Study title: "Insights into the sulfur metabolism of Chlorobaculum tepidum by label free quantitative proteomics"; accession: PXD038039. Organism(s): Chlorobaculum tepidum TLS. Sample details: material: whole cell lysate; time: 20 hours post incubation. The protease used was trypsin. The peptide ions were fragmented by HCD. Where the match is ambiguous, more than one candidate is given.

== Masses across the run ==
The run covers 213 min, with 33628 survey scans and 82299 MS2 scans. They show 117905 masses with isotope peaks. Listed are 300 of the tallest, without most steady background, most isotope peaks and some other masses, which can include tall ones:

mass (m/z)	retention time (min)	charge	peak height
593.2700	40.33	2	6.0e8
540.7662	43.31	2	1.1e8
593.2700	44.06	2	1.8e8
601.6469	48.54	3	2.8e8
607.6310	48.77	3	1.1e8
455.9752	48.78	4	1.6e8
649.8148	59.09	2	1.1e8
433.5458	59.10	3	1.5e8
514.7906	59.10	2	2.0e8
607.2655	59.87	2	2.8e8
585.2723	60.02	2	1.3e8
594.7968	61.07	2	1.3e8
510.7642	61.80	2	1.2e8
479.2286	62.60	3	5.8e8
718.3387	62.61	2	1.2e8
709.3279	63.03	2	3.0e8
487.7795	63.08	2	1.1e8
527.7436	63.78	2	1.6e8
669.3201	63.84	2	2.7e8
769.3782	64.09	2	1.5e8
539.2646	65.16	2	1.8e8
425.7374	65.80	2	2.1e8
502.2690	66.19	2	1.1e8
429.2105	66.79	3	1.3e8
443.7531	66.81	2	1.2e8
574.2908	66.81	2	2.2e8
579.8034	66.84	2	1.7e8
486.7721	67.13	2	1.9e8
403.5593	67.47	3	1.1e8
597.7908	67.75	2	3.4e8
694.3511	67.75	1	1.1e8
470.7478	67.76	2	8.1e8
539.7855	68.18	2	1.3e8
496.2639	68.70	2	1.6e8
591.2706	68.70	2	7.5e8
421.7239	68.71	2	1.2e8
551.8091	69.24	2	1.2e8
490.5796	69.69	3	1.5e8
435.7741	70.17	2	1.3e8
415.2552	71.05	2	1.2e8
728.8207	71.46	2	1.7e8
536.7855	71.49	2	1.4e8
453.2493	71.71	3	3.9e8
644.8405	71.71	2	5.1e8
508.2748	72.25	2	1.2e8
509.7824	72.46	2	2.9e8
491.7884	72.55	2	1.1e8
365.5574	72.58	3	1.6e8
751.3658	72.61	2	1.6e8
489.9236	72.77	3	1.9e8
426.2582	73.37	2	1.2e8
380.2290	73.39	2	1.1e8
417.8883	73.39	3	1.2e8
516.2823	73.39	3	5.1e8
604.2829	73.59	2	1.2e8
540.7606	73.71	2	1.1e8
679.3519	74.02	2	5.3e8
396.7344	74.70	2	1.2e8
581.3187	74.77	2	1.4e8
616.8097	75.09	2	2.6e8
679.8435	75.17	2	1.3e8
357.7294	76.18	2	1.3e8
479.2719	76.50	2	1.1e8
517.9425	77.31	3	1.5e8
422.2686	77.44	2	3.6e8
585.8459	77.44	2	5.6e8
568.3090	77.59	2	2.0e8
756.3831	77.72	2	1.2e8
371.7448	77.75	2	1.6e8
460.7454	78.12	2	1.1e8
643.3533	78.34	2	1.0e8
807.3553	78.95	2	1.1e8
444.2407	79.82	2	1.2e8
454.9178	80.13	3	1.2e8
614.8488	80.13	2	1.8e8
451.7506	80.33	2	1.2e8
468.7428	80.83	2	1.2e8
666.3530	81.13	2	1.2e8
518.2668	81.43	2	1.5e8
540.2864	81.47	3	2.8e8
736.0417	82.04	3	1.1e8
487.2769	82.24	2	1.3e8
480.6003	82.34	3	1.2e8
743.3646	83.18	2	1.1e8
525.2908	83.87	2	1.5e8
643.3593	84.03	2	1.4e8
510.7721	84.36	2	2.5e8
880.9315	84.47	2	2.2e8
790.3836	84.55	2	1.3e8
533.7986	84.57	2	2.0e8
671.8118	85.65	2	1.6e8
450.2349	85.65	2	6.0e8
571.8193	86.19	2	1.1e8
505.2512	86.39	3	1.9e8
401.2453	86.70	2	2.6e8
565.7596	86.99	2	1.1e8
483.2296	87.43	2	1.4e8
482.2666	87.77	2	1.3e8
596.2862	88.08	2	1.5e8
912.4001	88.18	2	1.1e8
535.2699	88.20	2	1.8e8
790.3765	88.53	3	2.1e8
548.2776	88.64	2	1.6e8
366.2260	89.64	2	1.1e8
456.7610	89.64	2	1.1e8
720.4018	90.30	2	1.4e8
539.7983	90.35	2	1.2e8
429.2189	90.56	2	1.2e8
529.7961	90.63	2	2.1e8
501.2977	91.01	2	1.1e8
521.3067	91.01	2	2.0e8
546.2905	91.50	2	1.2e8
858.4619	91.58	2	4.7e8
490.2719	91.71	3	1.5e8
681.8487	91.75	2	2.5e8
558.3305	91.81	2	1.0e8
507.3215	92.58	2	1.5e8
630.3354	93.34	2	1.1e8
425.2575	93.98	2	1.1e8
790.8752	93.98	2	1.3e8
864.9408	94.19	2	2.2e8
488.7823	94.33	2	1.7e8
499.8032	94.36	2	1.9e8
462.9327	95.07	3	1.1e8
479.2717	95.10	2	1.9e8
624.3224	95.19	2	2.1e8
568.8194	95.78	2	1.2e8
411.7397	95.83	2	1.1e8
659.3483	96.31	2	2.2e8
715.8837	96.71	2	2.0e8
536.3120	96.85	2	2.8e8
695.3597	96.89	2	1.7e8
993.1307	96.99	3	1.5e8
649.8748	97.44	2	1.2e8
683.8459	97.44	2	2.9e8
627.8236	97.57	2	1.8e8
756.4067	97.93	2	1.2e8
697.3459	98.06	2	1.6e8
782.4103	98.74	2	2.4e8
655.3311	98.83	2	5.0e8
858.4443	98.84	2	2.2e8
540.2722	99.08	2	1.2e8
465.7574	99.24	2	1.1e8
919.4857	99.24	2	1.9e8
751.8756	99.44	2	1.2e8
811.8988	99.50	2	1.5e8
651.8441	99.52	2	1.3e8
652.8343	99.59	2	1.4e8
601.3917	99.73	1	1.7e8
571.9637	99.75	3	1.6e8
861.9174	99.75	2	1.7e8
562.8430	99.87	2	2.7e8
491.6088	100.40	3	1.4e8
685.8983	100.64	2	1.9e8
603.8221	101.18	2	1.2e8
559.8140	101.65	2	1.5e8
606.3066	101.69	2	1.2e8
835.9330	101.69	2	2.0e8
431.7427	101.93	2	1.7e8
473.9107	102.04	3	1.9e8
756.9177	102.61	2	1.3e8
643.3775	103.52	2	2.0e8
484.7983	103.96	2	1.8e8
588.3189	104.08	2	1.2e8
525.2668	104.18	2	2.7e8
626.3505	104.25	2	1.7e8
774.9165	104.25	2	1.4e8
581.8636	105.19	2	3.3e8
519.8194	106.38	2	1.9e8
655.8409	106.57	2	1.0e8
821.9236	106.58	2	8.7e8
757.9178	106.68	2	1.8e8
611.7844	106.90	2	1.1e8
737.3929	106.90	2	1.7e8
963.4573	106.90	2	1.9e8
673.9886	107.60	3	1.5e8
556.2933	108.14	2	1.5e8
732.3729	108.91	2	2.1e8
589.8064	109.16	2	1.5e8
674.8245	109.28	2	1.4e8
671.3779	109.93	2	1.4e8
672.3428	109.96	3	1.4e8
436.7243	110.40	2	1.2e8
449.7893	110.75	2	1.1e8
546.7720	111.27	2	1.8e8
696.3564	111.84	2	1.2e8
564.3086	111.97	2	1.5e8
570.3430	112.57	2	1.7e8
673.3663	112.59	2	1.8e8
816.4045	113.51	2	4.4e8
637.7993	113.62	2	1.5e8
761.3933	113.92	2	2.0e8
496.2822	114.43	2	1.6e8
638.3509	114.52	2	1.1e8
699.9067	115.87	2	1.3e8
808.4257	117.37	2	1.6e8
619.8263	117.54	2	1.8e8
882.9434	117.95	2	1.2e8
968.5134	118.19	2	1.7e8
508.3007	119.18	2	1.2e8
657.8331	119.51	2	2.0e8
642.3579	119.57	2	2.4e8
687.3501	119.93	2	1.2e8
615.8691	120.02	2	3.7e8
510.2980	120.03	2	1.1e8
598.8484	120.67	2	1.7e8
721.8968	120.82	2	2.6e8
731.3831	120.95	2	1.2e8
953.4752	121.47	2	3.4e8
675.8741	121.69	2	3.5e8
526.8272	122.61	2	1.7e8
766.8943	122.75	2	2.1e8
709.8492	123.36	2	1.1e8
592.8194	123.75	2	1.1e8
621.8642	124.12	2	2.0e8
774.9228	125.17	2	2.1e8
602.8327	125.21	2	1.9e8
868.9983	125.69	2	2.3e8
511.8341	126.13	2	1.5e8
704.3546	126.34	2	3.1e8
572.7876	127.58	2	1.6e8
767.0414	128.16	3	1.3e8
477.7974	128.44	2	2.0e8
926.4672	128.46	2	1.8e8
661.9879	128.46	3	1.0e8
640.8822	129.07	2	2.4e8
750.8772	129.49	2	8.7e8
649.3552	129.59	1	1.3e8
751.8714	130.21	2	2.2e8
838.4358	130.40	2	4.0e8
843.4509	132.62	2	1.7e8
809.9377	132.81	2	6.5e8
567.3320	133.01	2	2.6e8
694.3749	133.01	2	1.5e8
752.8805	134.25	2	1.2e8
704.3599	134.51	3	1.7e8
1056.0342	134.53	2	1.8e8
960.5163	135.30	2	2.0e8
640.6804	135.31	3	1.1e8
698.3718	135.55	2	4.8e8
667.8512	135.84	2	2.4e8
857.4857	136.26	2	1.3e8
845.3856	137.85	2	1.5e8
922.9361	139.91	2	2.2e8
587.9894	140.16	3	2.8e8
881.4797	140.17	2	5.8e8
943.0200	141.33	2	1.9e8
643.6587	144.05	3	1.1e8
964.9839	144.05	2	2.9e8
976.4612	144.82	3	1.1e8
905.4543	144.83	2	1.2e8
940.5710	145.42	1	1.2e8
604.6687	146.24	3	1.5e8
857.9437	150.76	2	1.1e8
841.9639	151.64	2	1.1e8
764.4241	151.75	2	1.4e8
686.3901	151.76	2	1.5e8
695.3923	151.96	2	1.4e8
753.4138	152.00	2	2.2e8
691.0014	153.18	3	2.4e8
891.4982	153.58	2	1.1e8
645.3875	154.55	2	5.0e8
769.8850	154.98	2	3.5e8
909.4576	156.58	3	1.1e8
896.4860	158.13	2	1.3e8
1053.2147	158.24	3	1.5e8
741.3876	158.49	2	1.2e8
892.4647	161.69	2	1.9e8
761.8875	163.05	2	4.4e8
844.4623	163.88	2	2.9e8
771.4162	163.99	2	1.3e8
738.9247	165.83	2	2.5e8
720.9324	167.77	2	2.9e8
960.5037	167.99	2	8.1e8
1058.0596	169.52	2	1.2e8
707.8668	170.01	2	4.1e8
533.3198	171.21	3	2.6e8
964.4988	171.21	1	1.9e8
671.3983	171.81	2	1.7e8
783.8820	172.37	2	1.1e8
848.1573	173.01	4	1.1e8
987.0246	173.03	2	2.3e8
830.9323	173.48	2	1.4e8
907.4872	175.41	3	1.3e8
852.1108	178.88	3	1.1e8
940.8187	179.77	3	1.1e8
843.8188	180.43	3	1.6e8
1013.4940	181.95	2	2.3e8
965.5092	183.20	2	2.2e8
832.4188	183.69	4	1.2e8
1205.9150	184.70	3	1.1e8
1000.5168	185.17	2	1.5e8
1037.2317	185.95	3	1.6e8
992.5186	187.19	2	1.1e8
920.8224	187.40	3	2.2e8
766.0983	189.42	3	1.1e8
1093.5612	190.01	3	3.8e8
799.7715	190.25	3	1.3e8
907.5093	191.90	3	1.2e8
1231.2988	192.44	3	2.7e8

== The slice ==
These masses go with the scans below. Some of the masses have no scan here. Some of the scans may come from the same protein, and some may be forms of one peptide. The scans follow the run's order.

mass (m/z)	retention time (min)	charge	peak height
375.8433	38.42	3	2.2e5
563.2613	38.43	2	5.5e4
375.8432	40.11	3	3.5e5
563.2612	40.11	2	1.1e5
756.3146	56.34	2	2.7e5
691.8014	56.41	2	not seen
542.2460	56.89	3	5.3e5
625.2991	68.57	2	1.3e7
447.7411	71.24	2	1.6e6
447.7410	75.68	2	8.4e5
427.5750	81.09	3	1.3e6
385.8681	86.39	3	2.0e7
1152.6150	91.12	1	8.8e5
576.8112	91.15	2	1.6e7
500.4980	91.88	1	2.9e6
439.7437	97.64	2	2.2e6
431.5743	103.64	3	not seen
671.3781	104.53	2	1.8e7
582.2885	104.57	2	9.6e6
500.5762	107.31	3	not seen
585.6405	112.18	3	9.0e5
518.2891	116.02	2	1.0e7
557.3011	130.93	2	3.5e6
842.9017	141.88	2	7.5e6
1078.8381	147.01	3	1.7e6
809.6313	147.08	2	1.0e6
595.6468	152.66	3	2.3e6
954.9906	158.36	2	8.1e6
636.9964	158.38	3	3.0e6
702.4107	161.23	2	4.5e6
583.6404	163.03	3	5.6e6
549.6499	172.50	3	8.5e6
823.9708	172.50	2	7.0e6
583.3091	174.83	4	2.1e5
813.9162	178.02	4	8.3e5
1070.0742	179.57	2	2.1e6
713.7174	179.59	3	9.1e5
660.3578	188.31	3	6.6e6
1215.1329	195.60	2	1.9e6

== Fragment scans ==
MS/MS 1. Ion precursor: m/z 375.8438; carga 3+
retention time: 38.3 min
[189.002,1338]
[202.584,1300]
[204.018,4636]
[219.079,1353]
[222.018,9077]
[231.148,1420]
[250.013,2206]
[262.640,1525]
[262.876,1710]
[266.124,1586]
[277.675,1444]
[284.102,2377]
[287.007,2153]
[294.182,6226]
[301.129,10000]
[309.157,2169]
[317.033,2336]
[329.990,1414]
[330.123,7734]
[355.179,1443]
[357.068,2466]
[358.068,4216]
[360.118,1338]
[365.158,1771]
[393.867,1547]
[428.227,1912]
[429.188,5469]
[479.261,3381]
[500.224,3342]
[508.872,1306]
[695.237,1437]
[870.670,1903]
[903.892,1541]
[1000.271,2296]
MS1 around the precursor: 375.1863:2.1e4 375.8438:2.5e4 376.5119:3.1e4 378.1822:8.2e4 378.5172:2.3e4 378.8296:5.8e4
Marked peaks: y2 +FK 294.182 | y4 +AN 479.261 | b2 +YH 301.129 | b3 +Q 429.188 | b4 +A 500.224
Shortlist:
1) YHQAM(ox)ANFK - 99%
From: Valine--tRNA ligase (valS, Q8KC74)

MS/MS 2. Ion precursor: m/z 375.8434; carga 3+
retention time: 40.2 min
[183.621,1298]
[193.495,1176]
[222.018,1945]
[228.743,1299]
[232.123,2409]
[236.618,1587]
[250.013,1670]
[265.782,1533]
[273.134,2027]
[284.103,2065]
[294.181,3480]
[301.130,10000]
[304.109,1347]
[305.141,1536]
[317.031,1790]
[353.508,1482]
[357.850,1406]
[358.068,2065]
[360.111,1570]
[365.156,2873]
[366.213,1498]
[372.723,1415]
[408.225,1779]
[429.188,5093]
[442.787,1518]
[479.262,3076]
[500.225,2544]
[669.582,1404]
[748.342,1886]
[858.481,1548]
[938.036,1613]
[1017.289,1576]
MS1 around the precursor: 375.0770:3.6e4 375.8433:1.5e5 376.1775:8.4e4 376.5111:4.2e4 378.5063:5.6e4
Same precursor as scan 1, but 2 min later. Shared peaks include that scan's b2, b3, b4, y2 and y4.
Marked peaks: y2 +FK 294.181 | y3 +N 408.225 | y4 +A 479.262 | b2 +YH 301.130 | b3 +Q 429.188 | b4 +A 500.225 | y5-NH3++ 305.141 | a2 273.134
Shortlist:
1) YHQAM(ox)ANFK - 99%
From: Valine--tRNA ligase (valS, Q8KC74)

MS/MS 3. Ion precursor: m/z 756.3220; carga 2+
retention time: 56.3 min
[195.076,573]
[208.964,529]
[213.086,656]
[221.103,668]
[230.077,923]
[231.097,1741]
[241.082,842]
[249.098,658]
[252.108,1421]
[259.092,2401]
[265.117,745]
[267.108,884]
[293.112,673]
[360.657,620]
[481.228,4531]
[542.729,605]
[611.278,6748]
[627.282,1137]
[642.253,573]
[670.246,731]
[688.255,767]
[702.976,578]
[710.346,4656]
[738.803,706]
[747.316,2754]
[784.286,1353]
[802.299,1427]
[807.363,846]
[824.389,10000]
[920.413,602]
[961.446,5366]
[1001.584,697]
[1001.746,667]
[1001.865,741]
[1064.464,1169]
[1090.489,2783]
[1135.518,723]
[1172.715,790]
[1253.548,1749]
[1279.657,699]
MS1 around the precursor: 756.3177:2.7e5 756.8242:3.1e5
Marked peaks: y5 611.278 | y6 +V 710.346 | y7 +N 824.389 | y8 +H 961.446 | y8++ 481.228 | y9 +E 1090.489 | y10 +Y 1253.548 | y10++ 627.282 | b2 +EE 259.092 | b5 +YEH 688.255 | b6 +N 802.299 | y7-NH3 807.363 | b2-H2O 241.082 | b5-H2O 670.246 | b6-H2O 784.286 | a2 231.097 | precursor-H2O++ 747.316 | int EH-H2O 249.098 | int HN 252.108 | int EY-CO 265.117 | int EH 267.108 | int EY 293.112
Shortlist:
1) EEYEHNVGYSER - 99%
From: Valine--tRNA ligase (valS, Q8KC74)

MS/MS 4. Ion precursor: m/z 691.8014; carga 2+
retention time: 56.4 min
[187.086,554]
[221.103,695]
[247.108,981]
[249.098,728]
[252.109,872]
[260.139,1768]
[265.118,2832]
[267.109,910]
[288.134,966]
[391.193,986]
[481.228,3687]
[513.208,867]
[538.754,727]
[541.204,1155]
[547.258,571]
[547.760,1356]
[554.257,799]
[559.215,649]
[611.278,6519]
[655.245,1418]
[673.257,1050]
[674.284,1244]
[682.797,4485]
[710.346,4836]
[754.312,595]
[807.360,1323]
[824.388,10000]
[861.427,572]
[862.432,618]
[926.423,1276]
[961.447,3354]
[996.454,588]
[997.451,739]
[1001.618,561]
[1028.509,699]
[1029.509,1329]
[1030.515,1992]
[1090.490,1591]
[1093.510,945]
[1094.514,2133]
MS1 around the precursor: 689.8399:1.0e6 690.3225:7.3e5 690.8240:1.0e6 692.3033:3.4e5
Compared with scan 3, the neutral mass is about 129.04 Da lighter. Recurring here: scan 3's y5, y6, y7, y8, y8++ and y9. Moved by the same mass: that scan's b5 to 559.215 (b4 here), b6 to 673.257 (b5 here).
Marked peaks: y3 +SER 391.193 | y4 +Y 554.257 | y5 +G 611.278 | y6 +V 710.346 | y7 +N 824.388 | y8 +H 961.447 | y8++ 481.228 | y9 +E 1090.490 | b4 559.215 | b5 +N 673.257 | y7-NH3 807.360 | b4-H2O 541.204 | b5-H2O 655.245 | b6-H2O 754.312 | a2 265.118 | precursor-H2O++ 682.797 | int EH-H2O 249.098 | int HN 252.109 | int EH 267.109
Shortlist:
1) EYEHNVGYSER - 99%
From: Valine--tRNA ligase (valS, Q8KC74)

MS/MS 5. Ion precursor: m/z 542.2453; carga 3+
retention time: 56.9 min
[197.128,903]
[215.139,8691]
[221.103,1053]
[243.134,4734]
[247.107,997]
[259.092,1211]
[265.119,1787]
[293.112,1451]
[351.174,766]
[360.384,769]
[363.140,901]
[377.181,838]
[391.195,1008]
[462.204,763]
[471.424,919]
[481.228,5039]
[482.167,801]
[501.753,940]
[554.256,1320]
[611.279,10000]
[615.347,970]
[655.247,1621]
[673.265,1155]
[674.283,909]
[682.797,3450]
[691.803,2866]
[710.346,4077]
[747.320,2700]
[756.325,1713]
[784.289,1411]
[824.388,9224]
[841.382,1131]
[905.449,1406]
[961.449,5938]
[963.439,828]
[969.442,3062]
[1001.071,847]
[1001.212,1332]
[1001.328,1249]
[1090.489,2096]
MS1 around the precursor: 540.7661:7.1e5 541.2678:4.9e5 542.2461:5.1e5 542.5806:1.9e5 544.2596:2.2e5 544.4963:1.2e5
Relative to scan 3, this peptide measures about 113.08 Da heavier. The peaks in common include that scan's y5, y6, y7, y8, y8++ and y9.
Marked peaks: y3 +SER 391.195 | y4 +Y 554.256 | y5 +G 611.279 | y6 +V 710.346 | y7 +N 824.388 | y8 +H 961.449 | y8++ 481.228 | y9 +E 1090.489 | y11++ +EY 691.803 | y12++ +E 756.325 | b2 +LE 243.134 | y11-H2O++ 682.797 | y12-H2O++ 747.320 | a2 215.139 | int EE 259.092 | int EY-CO 265.119 | int EY 293.112
Shortlist:
1) LEEYEHNVGYSER - 99%
From: Valine--tRNA ligase (valS, Q8KC74)

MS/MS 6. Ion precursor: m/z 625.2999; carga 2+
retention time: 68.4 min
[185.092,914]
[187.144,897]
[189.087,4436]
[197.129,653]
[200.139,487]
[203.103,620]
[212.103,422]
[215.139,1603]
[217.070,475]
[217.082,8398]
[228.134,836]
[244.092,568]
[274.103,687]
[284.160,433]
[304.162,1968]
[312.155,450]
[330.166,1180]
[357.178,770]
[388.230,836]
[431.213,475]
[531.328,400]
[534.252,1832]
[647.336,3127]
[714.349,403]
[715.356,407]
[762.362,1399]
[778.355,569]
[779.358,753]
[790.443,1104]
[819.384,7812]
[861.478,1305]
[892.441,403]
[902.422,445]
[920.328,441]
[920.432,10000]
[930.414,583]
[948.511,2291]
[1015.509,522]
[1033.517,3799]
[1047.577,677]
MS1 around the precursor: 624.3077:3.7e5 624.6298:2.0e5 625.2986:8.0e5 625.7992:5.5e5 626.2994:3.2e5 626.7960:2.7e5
Marked peaks: y2 +ER 304.162 | y4 +TE 534.252 | y5 +I 647.336 | y6 +D 762.362 | y7 +G 819.384 | y8 +T 920.432 | y9 +L 1033.517 | b2 +SE 217.082 | b3 +L 330.166 | b4 +T 431.213 | y8-H2O 902.422 | y9-H2O 1015.509 | b3-H2O 312.155 | a2 189.087 | int LT-CO 187.144 | int LT-H2O 197.129 | int LT 215.139 | int TGD 274.103
Shortlist:
1) SELTGDITEER - 99%
From: Valine--tRNA ligase (valS, Q8KC74)
Probably mixed in: TTVSASTATAIAR [z=2] - b2 203.103 | y5 531.328 | y8 790.443 | y9 861.478 | y10 948.511 | y11 1047.577

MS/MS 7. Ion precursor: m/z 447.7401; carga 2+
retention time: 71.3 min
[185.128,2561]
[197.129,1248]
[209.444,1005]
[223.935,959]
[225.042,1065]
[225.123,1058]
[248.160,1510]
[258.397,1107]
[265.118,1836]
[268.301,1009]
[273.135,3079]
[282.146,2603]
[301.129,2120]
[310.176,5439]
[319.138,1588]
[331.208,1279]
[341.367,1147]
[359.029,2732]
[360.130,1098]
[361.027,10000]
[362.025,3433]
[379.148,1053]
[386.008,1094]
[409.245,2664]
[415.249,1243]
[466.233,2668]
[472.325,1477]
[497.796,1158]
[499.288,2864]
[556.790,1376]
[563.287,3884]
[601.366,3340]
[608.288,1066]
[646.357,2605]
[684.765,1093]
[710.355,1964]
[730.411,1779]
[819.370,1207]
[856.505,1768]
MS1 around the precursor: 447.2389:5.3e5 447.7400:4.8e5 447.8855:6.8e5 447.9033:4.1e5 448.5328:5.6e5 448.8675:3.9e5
Marked peaks: y2 +TK 248.160 | y4 +AM(ox) 466.233 | y5 +P 563.287 | y5++ 282.146 | y6 +F 710.355 | b2 +AI 185.128 | y5-CH4SO 499.288 | y6-CH4SO 646.357
Shortlist:
1) AIFPAM(ox)TK - 99%
From: Valine--tRNA ligase (valS, Q8KC74)

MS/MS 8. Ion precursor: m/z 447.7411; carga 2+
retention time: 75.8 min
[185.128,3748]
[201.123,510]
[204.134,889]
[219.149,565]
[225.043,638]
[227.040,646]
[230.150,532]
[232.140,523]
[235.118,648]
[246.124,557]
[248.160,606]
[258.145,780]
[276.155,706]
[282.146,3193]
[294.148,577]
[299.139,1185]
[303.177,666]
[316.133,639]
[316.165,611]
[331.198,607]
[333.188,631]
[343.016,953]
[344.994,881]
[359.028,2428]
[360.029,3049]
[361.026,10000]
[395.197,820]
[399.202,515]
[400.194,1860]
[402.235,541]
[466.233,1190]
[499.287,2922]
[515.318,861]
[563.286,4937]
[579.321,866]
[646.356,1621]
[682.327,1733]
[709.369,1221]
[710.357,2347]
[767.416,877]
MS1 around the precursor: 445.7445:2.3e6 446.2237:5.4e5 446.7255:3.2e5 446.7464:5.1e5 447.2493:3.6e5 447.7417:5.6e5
The same precursor as scan 7, but 4 min later. The peaks in common include that scan's b2, y2, y4, y5, y5++ and y6.
Marked peaks: y2 +TK 248.160 | y3 +M(ox) 395.197 | y4 +A 466.233 | y5 +P 563.286 | y5++ 282.146 | y6 +F 710.357 | b2 +AI 185.128 | y2-H2O 230.150 | y3-CH4SO 331.198 | y4-CH4SO 402.235 | y5-CH4SO 499.287 | y6-CH4SO 646.356 | int PAM(ox) 316.133 | int FPA 316.165
Shortlist:
1) AIFPAM(ox)TK - 99%
From: Valine--tRNA ligase (valS, Q8KC74)

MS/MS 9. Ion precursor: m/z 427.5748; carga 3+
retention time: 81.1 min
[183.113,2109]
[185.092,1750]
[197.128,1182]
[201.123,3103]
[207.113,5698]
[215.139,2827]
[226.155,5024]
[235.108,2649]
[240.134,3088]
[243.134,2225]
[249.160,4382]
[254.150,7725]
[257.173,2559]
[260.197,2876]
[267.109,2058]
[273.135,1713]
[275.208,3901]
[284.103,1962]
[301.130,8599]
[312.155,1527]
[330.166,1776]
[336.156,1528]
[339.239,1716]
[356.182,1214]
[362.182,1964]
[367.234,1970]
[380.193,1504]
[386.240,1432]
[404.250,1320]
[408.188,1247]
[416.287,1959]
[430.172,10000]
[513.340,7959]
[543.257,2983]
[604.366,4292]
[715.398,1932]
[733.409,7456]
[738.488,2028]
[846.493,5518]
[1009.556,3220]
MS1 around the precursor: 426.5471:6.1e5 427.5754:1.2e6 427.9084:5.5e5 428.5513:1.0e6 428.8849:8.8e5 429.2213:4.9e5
Marked peaks: y2 +KK 275.208 | y3 +E 404.250 | y5 +SL 604.366 | y6 +E 733.409 | y7 +I 846.493 | y8 +Y 1009.556 | b2 +VT 201.123 | y3-H2O 386.240 | y6-H2O 715.398 | b2-H2O 183.113 | b3-H2O 254.150 | int IES-H2O 312.155 | int IES 330.166 | int TAY 336.156
Shortlist:
1) VTAYIESLEKK - 99%
From: Valine--tRNA ligase (valS, Q8KC74)
Probably mixed in: YHEIPKPGVLK [z=3] - y2 260.197 | b2 301.130 | y4 416.287 | b3 430.172 | y5 513.340 | b4 543.257 | y7 738.488

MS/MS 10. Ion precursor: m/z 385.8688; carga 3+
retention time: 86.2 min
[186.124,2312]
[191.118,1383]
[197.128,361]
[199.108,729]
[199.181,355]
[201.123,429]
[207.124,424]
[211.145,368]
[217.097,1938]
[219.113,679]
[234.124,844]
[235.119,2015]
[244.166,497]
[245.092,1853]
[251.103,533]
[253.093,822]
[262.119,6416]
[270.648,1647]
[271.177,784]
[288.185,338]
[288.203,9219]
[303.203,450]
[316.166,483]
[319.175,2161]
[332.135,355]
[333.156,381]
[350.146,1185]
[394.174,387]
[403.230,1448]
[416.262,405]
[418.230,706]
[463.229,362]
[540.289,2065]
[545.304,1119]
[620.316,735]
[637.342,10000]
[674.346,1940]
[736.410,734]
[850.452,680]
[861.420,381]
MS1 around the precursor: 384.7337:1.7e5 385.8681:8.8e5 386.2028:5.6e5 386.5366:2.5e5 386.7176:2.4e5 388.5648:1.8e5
Marked peaks: y2 +LR 288.203 | y3 +D 403.230 | y4 +H 540.289 | y4++ 270.648 | y5 +P 637.342 | y5++ 319.175 | y6 +V 736.410 | y7 +N 850.452 | y2-NH3 271.177 | y5-NH3 620.316 | int AF-CO 191.118 | int VP 197.128 | int PH-CO 207.124 | int AF 219.113 | int FN-CO 234.124 | int PH 235.119 | int HD 253.093 | int FN 262.119 | int AFN 333.156 | int PHD 350.146 | int PHDL 463.229
Shortlist:
1) SAFNVPHDLR - 99%
From: Valine--tRNA ligase (valS, Q8KC74)

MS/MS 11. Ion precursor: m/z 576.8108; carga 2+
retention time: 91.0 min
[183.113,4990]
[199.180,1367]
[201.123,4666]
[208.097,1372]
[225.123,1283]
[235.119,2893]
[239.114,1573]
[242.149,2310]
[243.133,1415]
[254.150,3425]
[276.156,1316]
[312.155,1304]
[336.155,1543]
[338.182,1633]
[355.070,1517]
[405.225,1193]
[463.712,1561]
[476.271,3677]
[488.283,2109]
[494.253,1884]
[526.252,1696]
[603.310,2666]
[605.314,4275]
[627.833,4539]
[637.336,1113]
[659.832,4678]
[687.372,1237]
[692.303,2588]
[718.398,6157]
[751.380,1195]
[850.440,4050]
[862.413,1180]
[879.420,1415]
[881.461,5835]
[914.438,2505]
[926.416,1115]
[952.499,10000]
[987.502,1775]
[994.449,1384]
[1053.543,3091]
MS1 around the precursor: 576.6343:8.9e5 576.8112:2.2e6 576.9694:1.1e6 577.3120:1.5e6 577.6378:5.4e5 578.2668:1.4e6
Relative to scan 9, this peptide measures about 128.10 Da lighter. The peaks in common include that scan's b2. Shifted by that mass: scan 9's y3 to 276.156 (y2 here), y5 to 476.271 (y4 here), y6 to 605.314 (y5 here), y7 to 718.398 (y6 here), y8 to 881.461 (y7 here).
Marked peaks: y2 +EK 276.156 | y4 +SL 476.271 | y5 +E 605.314 | y6 +I 718.398 | y7 +Y 881.461 | y8 +A 952.499 | y9 +T 1053.543 | b2 +VT 201.123 | b2-H2O 183.113 | b3-H2O 254.150 | int IE-H2O 225.123 | int IE 243.133 | int TAY 336.155
Shortlist:
1) VTAYIESLEK - 99%
From: Valine--tRNA ligase (valS, Q8KC74)

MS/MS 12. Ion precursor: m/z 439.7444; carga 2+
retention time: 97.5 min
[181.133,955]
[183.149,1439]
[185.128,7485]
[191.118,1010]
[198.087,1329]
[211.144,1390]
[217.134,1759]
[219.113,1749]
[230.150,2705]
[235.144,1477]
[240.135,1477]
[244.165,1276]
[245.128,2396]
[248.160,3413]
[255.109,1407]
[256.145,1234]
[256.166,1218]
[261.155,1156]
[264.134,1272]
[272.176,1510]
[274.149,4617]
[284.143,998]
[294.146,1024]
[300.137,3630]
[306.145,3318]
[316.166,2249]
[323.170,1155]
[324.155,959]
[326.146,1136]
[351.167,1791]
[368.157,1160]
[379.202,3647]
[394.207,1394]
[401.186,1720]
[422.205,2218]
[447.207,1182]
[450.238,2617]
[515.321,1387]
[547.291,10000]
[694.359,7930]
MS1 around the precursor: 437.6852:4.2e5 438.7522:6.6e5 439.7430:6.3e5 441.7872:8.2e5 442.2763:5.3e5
Relative to scan 7, this peptide measures about 15.99 Da lighter. Recurring here: scan 7's b2 and y2. Moved by the same mass, divided by the ion's charge: that scan's y4 to 450.238, y5 to 547.291, y5++ to 274.149, y6 to 694.359.
Marked peaks: y2 +TK 248.160 | y3 +M 379.202 | y4 +A 450.238 | y5 +P 547.291 | y5++ 274.149 | y6 +F 694.359 | b2 +AI 185.128 | y2-H2O 230.150 | int FP-CO 217.134 | int FP 245.128 | int PAM 300.137 | int FPA 316.166 | int PAMT 401.186 | int FPAM 447.207
Shortlist:
1) AIFPAMTK - 99%
From: Valine--tRNA ligase (valS, Q8KC74)

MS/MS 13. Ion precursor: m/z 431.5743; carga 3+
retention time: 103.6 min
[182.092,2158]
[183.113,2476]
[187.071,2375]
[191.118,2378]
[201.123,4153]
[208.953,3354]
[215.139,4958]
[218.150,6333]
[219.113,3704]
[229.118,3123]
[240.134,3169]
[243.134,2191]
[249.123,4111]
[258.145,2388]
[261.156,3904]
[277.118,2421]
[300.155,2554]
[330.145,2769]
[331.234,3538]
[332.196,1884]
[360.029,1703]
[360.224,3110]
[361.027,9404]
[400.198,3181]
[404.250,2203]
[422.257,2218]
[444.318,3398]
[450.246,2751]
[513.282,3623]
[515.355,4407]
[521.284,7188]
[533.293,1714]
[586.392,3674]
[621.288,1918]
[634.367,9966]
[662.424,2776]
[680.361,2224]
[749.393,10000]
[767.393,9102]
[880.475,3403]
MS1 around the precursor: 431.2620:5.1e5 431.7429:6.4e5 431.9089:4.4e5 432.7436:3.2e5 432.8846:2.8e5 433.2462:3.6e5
Marked peaks: y3 +KEK 404.250 | y4 +E 533.293 | y5 +F 680.361 | y6 +S 767.393 | y7 +I 880.475 | b2 +LE 243.134 | b3 +G 300.155 | y2-H2O 258.145 | a2 215.139
Shortlist:
1) LEGLISFEKEK - 99%
From: Valine--tRNA ligase (valS, Q8KC74)
Probably mixed in: QAFALLAK [z=2] - y2 218.150 | y3 331.234 | y4 444.318 | y5 515.355 | y6 662.424

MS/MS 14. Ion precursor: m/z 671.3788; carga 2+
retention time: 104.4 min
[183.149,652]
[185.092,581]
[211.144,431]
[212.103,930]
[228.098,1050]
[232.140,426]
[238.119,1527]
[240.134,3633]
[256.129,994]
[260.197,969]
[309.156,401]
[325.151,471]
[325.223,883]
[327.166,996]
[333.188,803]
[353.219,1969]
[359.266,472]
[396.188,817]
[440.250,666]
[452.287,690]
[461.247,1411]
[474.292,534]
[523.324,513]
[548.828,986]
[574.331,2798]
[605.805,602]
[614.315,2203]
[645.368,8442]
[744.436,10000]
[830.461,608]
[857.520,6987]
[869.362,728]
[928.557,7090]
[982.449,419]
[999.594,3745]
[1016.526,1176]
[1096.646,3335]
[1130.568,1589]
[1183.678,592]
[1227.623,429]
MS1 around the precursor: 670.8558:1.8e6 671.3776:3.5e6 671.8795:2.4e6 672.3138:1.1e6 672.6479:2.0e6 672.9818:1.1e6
Marked peaks: y2 +GR 232.140 | y3 +T 333.188 | y4 +Q 461.247 | y5 +L 574.331 | y6 +A 645.368 | y7 +V 744.436 | y8 +L 857.520 | y9 +A 928.557 | y10 +A 999.594 | y11 +P 1096.646 | y11++ 548.828 | y12 +S 1183.678 | b3-H2O 228.098 | b4-H2O 325.151 | b5-H2O 396.188 | int SP 185.092 | int SPA-H2O 238.119 | int PAA 240.134 | int SPA 256.129 | int SPAA 327.166 | int PAAL 353.219 | int PAALV 452.287 | int PAALVA 523.324
Shortlist:
1) ASSPAALVALQTGR - 99%
From: Valine--tRNA ligase (valS, Q8KC74)
Probably mixed in: IPNGENELDVLK [z=2] - b2 211.144 | y2 260.197 | y3 359.266 | y4 474.292 | y7 830.461 | b9 982.449 | y9 1016.526 | y10 1130.568 | y11 1227.623

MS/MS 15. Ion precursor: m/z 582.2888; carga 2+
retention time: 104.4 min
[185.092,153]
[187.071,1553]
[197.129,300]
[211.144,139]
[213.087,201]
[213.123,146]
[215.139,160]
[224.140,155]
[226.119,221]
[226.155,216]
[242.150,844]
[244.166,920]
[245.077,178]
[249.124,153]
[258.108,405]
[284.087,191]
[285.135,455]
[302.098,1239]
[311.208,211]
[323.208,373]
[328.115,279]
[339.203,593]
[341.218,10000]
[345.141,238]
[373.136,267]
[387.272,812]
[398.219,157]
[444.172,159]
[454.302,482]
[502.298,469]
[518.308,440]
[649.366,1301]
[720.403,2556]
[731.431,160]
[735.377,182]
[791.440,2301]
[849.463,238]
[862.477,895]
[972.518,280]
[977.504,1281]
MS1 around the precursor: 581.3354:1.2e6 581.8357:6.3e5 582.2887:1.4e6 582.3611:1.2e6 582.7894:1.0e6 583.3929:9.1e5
Marked peaks: y3 +LVR 387.272 | y4 +D 502.298 | y5 +F 649.366 | y6 +A 720.403 | y7 +A 791.440 | y8 +A 862.477 | y9 +D 977.504 | b2 +GE 187.071 | b3 +D 302.098 | b4 +A 373.136 | b5 +A 444.172 | b3-H2O 284.087 | a4 345.141 | int ED 245.077 | int DAA 258.108
Shortlist:
1) GEDAAAFDLVR - 99%
From: Valine--tRNA ligase (valS, Q8KC74)

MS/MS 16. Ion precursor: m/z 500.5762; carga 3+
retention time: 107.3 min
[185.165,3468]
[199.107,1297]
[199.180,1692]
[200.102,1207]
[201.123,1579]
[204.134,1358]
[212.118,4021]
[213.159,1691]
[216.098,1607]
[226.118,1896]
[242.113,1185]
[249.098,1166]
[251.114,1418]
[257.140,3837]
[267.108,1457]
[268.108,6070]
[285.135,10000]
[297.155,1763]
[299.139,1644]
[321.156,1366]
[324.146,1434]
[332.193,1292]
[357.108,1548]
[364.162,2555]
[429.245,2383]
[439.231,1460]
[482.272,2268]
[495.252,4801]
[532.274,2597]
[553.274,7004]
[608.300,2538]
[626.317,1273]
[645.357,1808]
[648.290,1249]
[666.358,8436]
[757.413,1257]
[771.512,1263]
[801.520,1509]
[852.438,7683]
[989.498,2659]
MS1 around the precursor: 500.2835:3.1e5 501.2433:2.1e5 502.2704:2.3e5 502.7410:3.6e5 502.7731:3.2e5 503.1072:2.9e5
Marked peaks: y3 +TYR 439.231 | y4 +N 553.274 | y5 +I 666.358 | y6 +W 852.438 | y7 +H 989.498 | y7++ 495.252 | y9++ +PE 608.300 | b2 +FH 285.135 | b5 +PEH 648.290 | y2-NH3 321.156 | a2 257.140 | int NT 216.098 | int EH-H2O 249.098 | int EH 267.108 | int HW 324.146 | int HPE 364.162
Shortlist:
1) FHPEHWINTYR - 99%
From: Valine--tRNA ligase (valS, Q8KC74)

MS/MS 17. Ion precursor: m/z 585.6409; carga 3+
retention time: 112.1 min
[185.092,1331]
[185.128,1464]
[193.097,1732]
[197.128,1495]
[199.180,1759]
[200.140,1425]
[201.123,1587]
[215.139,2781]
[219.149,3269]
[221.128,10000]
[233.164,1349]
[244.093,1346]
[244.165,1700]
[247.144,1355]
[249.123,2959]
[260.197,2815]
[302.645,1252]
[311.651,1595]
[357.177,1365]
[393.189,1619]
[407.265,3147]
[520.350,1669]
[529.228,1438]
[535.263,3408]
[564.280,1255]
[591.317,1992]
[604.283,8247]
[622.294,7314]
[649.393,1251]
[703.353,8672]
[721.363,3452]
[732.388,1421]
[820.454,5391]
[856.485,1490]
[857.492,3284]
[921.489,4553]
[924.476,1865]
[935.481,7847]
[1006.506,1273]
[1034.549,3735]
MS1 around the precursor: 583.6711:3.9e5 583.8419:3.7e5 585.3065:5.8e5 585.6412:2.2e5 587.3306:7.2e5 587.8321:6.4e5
Marked peaks: y2 +IK 260.197 | y3 +F 407.265 | y4 +L 520.350 | y5 +E 649.393 | y7 +GN 820.454 | y8 +D 935.481 | y9 +V 1034.549 | b4 393.189 | b6 +AA 535.263 | b7 +S 622.294 | b7++ 311.651 | b8 +V 721.363 | b7-H2O 604.283 | b7-H2O++ 302.645 | b8-H2O 703.353 | int NE 244.093 | int NEL 357.177
Shortlist:
1) PAHSAASVVDGNELFIK - 99%
From: Valine--tRNA ligase (valS, Q8KC74)

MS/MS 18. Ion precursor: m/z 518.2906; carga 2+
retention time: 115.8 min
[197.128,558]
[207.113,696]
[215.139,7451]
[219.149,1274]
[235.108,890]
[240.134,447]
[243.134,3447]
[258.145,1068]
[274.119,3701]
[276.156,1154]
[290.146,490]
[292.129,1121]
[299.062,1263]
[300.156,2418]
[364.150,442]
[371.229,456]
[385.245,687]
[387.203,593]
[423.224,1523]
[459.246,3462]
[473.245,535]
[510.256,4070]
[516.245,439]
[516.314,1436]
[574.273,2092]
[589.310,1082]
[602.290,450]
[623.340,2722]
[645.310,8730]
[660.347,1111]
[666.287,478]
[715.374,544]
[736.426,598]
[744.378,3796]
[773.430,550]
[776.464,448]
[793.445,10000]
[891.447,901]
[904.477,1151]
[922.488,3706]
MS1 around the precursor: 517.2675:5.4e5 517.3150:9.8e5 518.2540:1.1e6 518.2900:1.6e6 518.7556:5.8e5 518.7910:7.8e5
Compared with scan 13, this peptide measures about 257.13 Da lighter. The peaks in common include that scan's b2 and b3. Moved by the same mass: scan 13's y4 to 276.156 (y2 here), y5 to 423.224 (y3 here), y6 to 510.256 (y4 here), y7 to 623.340 (y5 here).
Marked peaks: y2 +EK 276.156 | y3 +F 423.224 | y4 +S 510.256 | y5 +I 623.340 | y6 +L 736.426 | y7 +G 793.445 | y8 +E 922.488 | b2 +LE 243.134 | b3 +G 300.156 | y2-H2O 258.145 | y8-H2O 904.477 | a2 215.139 | int SF-CO 207.113 | int SF 235.108 | int SFE 364.150 | int GLIS 371.229
Shortlist:
1) LEGLISFEK - 99%
From: Valine--tRNA ligase (valS, Q8KC74)

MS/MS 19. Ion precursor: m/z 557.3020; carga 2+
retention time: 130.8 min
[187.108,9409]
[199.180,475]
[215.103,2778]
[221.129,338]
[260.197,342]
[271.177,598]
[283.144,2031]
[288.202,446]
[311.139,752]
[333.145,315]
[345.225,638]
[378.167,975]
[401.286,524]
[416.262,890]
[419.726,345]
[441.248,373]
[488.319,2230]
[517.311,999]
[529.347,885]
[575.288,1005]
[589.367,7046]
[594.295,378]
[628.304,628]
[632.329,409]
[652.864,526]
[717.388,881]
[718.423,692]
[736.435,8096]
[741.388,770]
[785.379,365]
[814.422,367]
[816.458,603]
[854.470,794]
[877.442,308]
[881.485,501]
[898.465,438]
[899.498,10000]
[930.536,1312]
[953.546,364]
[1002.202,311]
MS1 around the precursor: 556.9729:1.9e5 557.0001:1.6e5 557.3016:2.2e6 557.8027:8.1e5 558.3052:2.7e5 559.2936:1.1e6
Marked peaks: y2 +IR 288.202 | y3 +I 401.286 | y4 +S 488.319 | y5 +T 589.367 | y6 +F 736.435 | y7 +Y 899.498 | b2 +DV 215.103 | b3 +Y 378.167 | y2-NH3 271.177 | y6-H2O 718.423 | y7-H2O 881.485 | y7-H2O++ 441.248 | a2 187.108 | int YF-CO 283.144 | int YF 311.139
Shortlist:
1) DVYFTSIIR - 99%
From: Valine--tRNA ligase (valS, Q8KC74)

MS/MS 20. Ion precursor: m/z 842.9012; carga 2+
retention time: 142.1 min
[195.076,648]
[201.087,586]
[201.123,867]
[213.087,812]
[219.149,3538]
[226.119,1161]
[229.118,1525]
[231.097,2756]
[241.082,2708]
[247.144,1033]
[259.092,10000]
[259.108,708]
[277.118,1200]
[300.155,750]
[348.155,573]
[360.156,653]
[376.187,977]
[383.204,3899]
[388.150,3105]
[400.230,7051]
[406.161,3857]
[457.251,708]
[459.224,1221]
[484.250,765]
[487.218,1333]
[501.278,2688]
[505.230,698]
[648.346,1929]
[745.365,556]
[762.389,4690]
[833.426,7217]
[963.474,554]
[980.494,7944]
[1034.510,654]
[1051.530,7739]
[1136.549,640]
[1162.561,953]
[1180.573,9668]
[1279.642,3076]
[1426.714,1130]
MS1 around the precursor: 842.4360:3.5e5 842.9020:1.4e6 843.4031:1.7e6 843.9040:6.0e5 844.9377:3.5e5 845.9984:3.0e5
Marked peaks: y3 +PQR 400.230 | y4 +T 501.278 | y5 +F 648.346 | y6 +N 762.389 | y7 +A 833.426 | y8 +F 980.494 | y9 +A 1051.530 | y10 +E 1180.573 | y11 +V 1279.642 | y12 +F 1426.714 | b2 +EE 259.092 | b3 +F 406.161 | b4 +V 505.230 | y3-NH3 383.204 | y4-NH3 484.250 | y6-NH3 745.365 | y8-NH3 963.474 | y9-NH3 1034.510 | y10-H2O 1162.561 | b2-H2O 241.082 | b3-H2O 388.150 | b4-H2O 487.218 | a2 231.097 | int EA 201.087 | int VE-CO 201.123 | int FV-CO 219.149 | int PQ 226.119 | int VE 229.118 | int FV 247.144 | int EF-H2O 259.108 | int EF 277.118 | int VEA 300.155 | int EAF 348.155 | int EFV 376.187
Shortlist:
1) EEFVEAFANFTPQR - 99%
From: Valine--tRNA ligase (valS, Q8KC74)

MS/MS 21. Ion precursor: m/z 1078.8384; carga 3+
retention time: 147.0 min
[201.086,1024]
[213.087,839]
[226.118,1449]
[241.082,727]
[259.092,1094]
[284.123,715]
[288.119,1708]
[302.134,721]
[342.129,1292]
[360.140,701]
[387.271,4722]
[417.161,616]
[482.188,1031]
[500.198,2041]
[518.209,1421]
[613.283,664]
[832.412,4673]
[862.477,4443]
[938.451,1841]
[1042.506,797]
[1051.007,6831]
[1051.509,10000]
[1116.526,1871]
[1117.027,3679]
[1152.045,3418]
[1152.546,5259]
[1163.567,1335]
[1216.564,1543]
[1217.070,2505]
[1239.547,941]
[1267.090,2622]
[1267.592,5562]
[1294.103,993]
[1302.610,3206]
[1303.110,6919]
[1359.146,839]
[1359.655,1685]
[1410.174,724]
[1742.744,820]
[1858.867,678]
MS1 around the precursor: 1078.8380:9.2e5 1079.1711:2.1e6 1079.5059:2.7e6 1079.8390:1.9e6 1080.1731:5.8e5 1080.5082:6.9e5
Marked peaks: y3 +LVR 387.271 | y8 862.477 | y11 +GED 1163.567 | y15++ 832.412 | y17++ +PD 938.451 | y19++ +PQ 1051.007 | y20++ +M 1116.526 | y21++ +A 1152.045 | y22++ +E 1216.564 | y23++ +T 1267.090 | y24++ +A 1302.610 | y25++ +I 1359.146 | b3 +SAE 288.119 | b4 +E 417.161 | b5 +T 518.209 | y17-NH3 1858.867 | y24-NH3++ 1294.103 | b5-H2O 500.198 | b6-H2O 613.283 | int AE 201.086 | int PD 213.087 | int PQ 226.118 | int EE-H2O 241.082 | int EE 259.092 | int PDA 284.123 | int ATE 302.134 | int EET-H2O 342.129 | int EET 360.140 | y19++ M+1 1051.509 | y20++ M+1 1117.027 | y21++ M+1 1152.546 | y22++ M+1 1217.070 | y23++ M+1 1267.592 | y24++ M+1 1303.110 | y25++ M+1 1359.655
Shortlist:
1) SAEETIATEAMPQPDASWRGEDAAAFDLVR - 90%
From: Valine--tRNA ligase (valS, Q8KC74)

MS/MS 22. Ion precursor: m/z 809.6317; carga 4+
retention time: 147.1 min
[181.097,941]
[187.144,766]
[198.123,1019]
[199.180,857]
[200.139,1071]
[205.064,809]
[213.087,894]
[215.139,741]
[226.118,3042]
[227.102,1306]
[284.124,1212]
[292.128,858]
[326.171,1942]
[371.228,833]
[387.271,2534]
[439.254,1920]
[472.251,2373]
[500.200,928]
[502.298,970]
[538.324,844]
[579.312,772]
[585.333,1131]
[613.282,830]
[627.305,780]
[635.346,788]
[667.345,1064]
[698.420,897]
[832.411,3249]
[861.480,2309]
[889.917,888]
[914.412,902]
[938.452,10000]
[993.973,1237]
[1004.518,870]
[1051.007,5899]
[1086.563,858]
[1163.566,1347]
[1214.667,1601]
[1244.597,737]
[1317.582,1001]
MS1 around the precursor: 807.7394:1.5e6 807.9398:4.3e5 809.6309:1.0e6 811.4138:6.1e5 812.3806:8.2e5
Marked peaks: y3 +LVR 387.271 | y4 +D 502.298 | y11 1163.566 | y15++ 832.411 | y16++ +D 889.917 | y17++ +P 938.452 | y19++ +PQ 1051.007 | y18-NH3++ 993.973 | b5-H2O 500.200 | b6-H2O 613.282 | b9-H2O 914.412 | int TI-CO 187.144 | int PQ-CO 198.123 | int PD 213.087 | int TI 215.139 | int PQ 226.118 | int PDA 284.124
Shortlist:
1) SAEETIATEAMPQPDASWRGEDAAAFDLVR as its M+1 isotope - 60%
2) something else - 40%
From: Valine--tRNA ligase (valS, Q8KC74), if the peptide is right

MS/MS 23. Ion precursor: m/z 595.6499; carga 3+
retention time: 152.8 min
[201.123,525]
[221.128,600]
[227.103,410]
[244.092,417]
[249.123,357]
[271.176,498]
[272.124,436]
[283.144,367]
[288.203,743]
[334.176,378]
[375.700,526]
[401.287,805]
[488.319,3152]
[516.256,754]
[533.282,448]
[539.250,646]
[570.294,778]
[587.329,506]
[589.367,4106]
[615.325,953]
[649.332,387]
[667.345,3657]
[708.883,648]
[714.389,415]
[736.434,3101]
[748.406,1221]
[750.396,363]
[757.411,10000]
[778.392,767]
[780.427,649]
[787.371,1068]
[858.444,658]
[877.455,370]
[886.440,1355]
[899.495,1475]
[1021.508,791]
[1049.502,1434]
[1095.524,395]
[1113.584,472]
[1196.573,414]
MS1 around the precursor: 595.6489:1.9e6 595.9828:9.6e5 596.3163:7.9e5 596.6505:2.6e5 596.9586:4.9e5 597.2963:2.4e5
Relative to scan 19, the neutral mass is about 671.34 Da heavier. Shared peaks include scan 19's y2, y3, y4, y5, y6 and y7. Shifted by that mass: that scan's b2 to 886.440 (b8 here), b3 to 1049.502 (b9 here).
Marked peaks: y2 +IR 288.203 | y3 +I 401.287 | y4 +S 488.319 | y5 +T 589.367 | y6 +F 736.434 | y7 +Y 899.495 | y9 +DV 1113.584 | y11++ +FR 708.883 | y12++ +P 757.411 | b3 +GDV 272.124 | b7 787.371 | b8 +V 886.440 | b9 +Y 1049.502 | b10 +F 1196.573 | y2-NH3 271.176 | y12-H2O++ 748.406 | b9-H2O++ 516.256 | a8 858.444 | a9 1021.508 | int SI 201.123 | int FT-CO 221.128 | int FT 249.123 | int PFRDV 615.325 | int PFRDVY 778.392
Shortlist:
1) GDVPFRDVYFTSIIR - 99%
From: Valine--tRNA ligase (valS, Q8KC74)

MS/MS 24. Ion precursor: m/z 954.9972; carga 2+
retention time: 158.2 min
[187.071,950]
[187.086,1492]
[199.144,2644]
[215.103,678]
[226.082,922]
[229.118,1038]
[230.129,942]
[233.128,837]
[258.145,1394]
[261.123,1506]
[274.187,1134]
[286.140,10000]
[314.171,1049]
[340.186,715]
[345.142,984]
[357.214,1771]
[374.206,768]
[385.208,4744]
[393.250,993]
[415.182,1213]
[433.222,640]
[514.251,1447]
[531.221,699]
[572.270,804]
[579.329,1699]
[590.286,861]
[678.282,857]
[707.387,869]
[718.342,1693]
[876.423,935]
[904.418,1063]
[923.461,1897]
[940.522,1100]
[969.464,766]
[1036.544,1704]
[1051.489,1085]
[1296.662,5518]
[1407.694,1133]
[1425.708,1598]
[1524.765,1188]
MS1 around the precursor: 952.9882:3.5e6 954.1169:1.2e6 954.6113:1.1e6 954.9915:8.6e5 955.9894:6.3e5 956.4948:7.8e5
Marked peaks: y3 +FVK 393.250 | y4 +W 579.329 | y5 +Q 707.387 | y7 +SE 923.461 | y8 +L 1036.544 | y10 +PY 1296.662 | y11 +E 1425.708 | y12 +V 1524.765 | b2 +AD 187.071 | b3 +V 286.140 | b4 +V 385.208 | y11-H2O 1407.694 | a3 258.145 | a4 357.214 | int VV 199.144 | int DV 215.103 | int VE 229.118 | int PY-CO 233.128 | int PY 261.123 | int DVV 314.171 | int SEQ 345.142 | int PYL 374.206 | int WFV 433.222 | int SEQW 531.221 | int PYLSE 590.286 | int PYLSEQ 718.342
Shortlist:
1) ADVVVEPYLSEQWFVK - 90%
From: Valine--tRNA ligase (valS, Q8KC74)

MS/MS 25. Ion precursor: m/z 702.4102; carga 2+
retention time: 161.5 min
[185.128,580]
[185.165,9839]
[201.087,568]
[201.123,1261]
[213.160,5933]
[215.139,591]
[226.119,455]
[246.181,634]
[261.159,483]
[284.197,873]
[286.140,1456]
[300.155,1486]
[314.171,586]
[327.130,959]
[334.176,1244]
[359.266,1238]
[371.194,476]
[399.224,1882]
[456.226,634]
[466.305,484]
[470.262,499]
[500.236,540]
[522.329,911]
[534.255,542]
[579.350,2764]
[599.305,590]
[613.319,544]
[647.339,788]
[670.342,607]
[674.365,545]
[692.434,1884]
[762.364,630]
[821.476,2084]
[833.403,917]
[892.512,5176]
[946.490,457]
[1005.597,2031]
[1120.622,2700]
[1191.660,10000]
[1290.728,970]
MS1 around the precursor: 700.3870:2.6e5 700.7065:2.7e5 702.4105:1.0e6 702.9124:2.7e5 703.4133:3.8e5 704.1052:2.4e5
Marked peaks: y2 +VK 246.181 | y3 +L 359.266 | y4 +Y 522.329 | y5 +G 579.350 | y6 +L 692.434 | y7 +E 821.476 | y8 +A 892.512 | y9 +L 1005.597 | y10 +D 1120.622 | y11 +A 1191.660 | y12 +V 1290.728 | b2 +IV 213.160 | b3 +A 284.197 | b4 +D 399.224 | a2 185.165 | int LA 185.128 | int AE 201.087 | int VAD 286.140 | int ADL 300.155 | int LAE 314.171 | int LGY 334.176 | int ADLA 371.194
Shortlist:
1) IVADLAELGYLVK - 99%
From: Valine--tRNA ligase (valS, Q8KC74)

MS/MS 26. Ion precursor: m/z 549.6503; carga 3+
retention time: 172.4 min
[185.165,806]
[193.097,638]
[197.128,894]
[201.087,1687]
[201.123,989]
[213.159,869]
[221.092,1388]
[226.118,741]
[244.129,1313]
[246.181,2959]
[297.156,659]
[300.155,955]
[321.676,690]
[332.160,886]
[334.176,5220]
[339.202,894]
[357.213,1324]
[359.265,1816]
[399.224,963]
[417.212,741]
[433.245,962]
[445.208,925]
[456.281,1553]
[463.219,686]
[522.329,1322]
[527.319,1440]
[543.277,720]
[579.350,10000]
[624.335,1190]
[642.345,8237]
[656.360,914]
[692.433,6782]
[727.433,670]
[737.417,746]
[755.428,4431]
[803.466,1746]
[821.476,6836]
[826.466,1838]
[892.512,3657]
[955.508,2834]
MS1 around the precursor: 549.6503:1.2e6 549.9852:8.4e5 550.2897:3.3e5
Relative to scan 25, the neutral mass is about 243.12 Da heavier. Shared peaks include scan 25's y2, y3, y4, y5, y6, y7 and y8. Shifted by that mass: scan 25's b2 to 456.281 (b4 here), b3 to 527.319 (b5 here), b4 to 642.345 (b6 here).
Marked peaks: y2 +VK 246.181 | y3 +L 359.265 | y4 +Y 522.329 | y5 +G 579.350 | y6 +L 692.433 | y7 +E 821.476 | y8 +A 892.512 | b2 +DK 244.129 | b3 +I 357.213 | b4 +V 456.281 | b5 +A 527.319 | b6 +D 642.345 | b6++ 321.676 | b7 +L 755.428 | b8 +A 826.466 | b9 +E 955.508 | y7-H2O 803.466 | b2-H2O 226.118 | b3-H2O 339.202 | b6-H2O 624.335 | b7-H2O 737.417 | a7 727.433 | int IV-CO 185.165 | int GY-CO 193.097 | int AE 201.087 | int IV 213.159 | int GY 221.092 | int ADL 300.155 | int LGY 334.176 | int IVAD 399.224 | int GYLV 433.245 | int ELGY 463.219
Shortlist:
1) DKIVADLAELGYLVK - 99%
From: Valine--tRNA ligase (valS, Q8KC74)

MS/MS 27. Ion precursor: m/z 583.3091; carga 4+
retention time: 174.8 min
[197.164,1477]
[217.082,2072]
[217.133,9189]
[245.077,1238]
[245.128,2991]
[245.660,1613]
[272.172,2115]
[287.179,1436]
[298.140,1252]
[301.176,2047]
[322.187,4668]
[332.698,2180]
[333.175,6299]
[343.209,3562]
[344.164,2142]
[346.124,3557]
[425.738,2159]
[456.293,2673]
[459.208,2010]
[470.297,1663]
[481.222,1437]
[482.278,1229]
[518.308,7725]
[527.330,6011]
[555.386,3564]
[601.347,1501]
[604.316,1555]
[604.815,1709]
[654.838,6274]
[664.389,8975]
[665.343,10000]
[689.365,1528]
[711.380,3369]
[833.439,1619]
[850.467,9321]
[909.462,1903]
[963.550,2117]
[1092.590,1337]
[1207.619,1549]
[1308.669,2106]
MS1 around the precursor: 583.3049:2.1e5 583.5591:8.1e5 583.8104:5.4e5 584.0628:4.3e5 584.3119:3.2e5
Marked peaks: y2 +PR 272.172 | y3 +A 343.209 | y4 +I 456.293 | y5 +A 527.330 | y6 +H 664.389 | y6++ 332.698 | y7 +W 850.467 | y7++ 425.738 | y8 +I 963.550 | y8++ 482.278 | y9 +E 1092.590 | y10 +D 1207.619 | y10++ 604.316 | y11 +T 1308.669 | y11++ 654.838 | y12++ +I 711.380 | y14++ +PF 833.439 | b3 +ALH 322.187 | b5 +PV 518.308 | b6 +M(ox) 665.343 | b6++ 333.175 | b8 +PF 909.462 | b6-CH4SO 601.347 | int TD 217.082 | int PF-CO 217.133 | int DE 245.077 | int PF 245.128 | int PVM(ox) 344.164 | int TDE 346.124 | int ITDE 459.208 | int HPVM(ox) 481.222 | y10++ M+1 604.815
Shortlist:
1) ALHPVM(ox)PFITDEIWHAIAPR - 99%
From: Valine--tRNA ligase (valS, Q8KC74)

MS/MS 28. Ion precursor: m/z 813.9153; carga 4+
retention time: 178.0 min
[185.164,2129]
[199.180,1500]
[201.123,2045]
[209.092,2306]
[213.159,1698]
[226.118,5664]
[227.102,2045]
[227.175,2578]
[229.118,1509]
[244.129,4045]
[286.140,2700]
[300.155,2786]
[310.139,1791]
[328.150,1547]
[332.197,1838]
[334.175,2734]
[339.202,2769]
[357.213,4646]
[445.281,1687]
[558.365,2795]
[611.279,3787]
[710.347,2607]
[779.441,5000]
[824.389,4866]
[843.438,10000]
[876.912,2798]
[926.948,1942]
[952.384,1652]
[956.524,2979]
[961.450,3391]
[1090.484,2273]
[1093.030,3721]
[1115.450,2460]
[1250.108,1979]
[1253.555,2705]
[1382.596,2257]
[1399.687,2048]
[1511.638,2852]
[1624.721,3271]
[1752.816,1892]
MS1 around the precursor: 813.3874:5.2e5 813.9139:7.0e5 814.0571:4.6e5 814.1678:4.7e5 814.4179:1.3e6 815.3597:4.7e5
Compared with scan 5, this peptide measures about 1627.92 Da heavier. The peaks in common include that scan's y5, y6, y7, y8 and y9.
Marked peaks: y5 611.279 | y6 +V 710.347 | y7 +N 824.389 | y8 +H 961.450 | y9 +E 1090.484 | y10 +Y 1253.555 | y11 +E 1382.596 | y12 +E 1511.638 | y13 +L 1624.721 | y14 +K 1752.816 | y14++ 876.912 | y18++ 1093.030 | b2 +DK 244.129 | b3 +I 357.213 | b2-H2O 226.118 | b2-NH3 227.102 | b3-H2O 339.202 | int IV-CO 185.164 | int DL-CO 201.123 | int IV 213.159 | int DL 229.118 | int VAD 286.140 | int ADL 300.155 | int LGY 334.175
Shortlist:
1) DKIVADLAELGYLVKLEEYEHNVGYSER - 90%
From: Valine--tRNA ligase (valS, Q8KC74)

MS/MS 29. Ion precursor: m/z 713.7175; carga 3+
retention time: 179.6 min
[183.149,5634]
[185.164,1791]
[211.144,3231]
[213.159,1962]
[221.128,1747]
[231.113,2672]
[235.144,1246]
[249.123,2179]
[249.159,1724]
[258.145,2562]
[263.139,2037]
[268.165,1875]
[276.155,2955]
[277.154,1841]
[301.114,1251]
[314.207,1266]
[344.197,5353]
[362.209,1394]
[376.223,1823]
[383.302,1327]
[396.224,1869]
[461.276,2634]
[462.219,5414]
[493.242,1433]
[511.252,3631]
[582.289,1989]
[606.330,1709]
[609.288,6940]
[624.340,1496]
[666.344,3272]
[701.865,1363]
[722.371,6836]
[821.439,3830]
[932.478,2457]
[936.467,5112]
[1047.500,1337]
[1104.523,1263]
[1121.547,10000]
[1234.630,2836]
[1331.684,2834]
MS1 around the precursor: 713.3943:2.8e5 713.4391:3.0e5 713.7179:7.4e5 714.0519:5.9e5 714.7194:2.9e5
Marked peaks: y2 +EK 276.155 | y4 +GE 462.219 | y5 +F 609.288 | y6 +L 722.371 | y7 +V 821.439 | y8 +D 936.467 | y10 +GQ 1121.547 | y11 +L 1234.630 | y12 +P 1331.684 | y12++ 666.344 | y13++ +A 701.865 | b2 +FT 249.123 | b3 +I 362.209 | b4 +V 461.276 | b5 +Y 624.340 | y2-H2O 258.145 | y9-NH3 1047.500 | y10-NH3 1104.523 | b2-H2O 231.113 | b3-H2O 344.197 | b5-H2O 606.330 | a2 221.128 | int PL-CO 183.149 | int IV-CO 185.164 | int PL 211.144 | int IV 213.159 | int VY-CO 235.144 | int YI-CO 249.159 | int VY 263.139 | int PLG 268.165 | int YI 277.154 | int GQD 301.114 | int TIV 314.207 | int IVY 376.223 | int PLGQ 396.224 | int PLGQD 511.252
Shortlist:
1) FTIVYIAPLGQDVLFGEEK - 99%
From: Valine--tRNA ligase (valS, Q8KC74)

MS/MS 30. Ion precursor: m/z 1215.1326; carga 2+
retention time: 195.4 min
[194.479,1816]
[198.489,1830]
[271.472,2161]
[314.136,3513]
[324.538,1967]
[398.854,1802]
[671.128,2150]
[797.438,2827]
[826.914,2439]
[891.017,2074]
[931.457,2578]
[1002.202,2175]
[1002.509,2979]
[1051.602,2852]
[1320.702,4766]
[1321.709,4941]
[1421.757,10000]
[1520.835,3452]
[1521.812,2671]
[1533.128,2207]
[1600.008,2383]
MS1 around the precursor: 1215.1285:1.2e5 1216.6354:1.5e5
Marked peaks: y8 1051.602 | y11 +GPD 1320.702 | y12 +T 1421.757 | y13 +V 1520.835 | int PTD 314.136 | y11 M+1 1321.709
Shortlist:
1) AFYPTDTLVTGPDIIFFWVAR - 60%
2) something else - 40%
From: Valine--tRNA ligase (valS, Q8KC74), if the peptide is right

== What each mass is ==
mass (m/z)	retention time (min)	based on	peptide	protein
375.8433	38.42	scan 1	YHQAM(ox)ANFK	valS
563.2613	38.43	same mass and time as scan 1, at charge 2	YHQAM(ox)ANFK	valS
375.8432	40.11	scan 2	YHQAM(ox)ANFK	valS
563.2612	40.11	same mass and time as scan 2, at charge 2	YHQAM(ox)ANFK	valS
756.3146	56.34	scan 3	EEYEHNVGYSER	valS
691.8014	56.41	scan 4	EYEHNVGYSER	valS
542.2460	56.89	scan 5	LEEYEHNVGYSER	valS
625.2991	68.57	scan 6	SELTGDITEER	valS
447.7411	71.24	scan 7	AIFPAM(ox)TK	valS
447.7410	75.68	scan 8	AIFPAM(ox)TK	valS
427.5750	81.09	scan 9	VTAYIESLEKK	valS
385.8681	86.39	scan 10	SAFNVPHDLR	valS
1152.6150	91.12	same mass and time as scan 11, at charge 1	VTAYIESLEK	valS
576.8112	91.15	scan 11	VTAYIESLEK	valS
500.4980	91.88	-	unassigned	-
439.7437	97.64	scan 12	AIFPAMTK	valS
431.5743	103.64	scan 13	LEGLISFEKEK	valS
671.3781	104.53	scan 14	ASSPAALVALQTGR	valS
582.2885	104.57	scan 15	GEDAAAFDLVR	valS
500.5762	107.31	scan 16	FHPEHWINTYR	valS
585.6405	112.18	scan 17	PAHSAASVVDGNELFIK	valS
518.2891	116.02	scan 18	LEGLISFEK	valS
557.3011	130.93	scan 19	DVYFTSIIR	valS
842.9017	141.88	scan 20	EEFVEAFANFTPQR	valS
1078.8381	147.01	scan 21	SAEETIATEAMPQPDASWRGEDAAAFDLVR	valS
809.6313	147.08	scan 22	SAEETIATEAMPQPDASWRGEDAAAFDLVR as its M+1 isotope (uncertain)	valS, if the peptide is right
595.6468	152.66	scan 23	GDVPFRDVYFTSIIR	valS
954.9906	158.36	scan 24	ADVVVEPYLSEQWFVK	valS
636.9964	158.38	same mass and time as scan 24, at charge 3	ADVVVEPYLSEQWFVK	valS
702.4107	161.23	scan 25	IVADLAELGYLVK	valS
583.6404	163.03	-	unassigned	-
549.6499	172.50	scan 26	DKIVADLAELGYLVK	valS
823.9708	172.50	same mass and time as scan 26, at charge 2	DKIVADLAELGYLVK	valS
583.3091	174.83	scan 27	ALHPVM(ox)PFITDEIWHAIAPR	valS
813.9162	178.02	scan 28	DKIVADLAELGYLVKLEEYEHNVGYSER	valS
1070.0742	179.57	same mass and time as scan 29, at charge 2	FTIVYIAPLGQDVLFGEEK	valS
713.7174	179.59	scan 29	FTIVYIAPLGQDVLFGEEK	valS
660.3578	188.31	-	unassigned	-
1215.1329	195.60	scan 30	AFYPTDTLVTGPDIIFFWVAR (uncertain)	valS, if the peptide is right

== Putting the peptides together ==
- Scans 1, 2, 3, 4, 5, 6, 7, 8, 9, 10, 11, 12, 13, 14, 15, 16, 17, 18, 19, 20, 21, 23, 24, 25, 26, 27, 28 and 29: 25 peptides of Valine--tRNA ligase (valS, Q8KC74). These scans cover residues 330-373, 392-402, 516-530, 561-579, 609-622, 643-651, 677-687, 705-754, 765-774, 781-802, 814-841 and 851-861 of its 901 residues. Scans 22 and 30 may belong here too.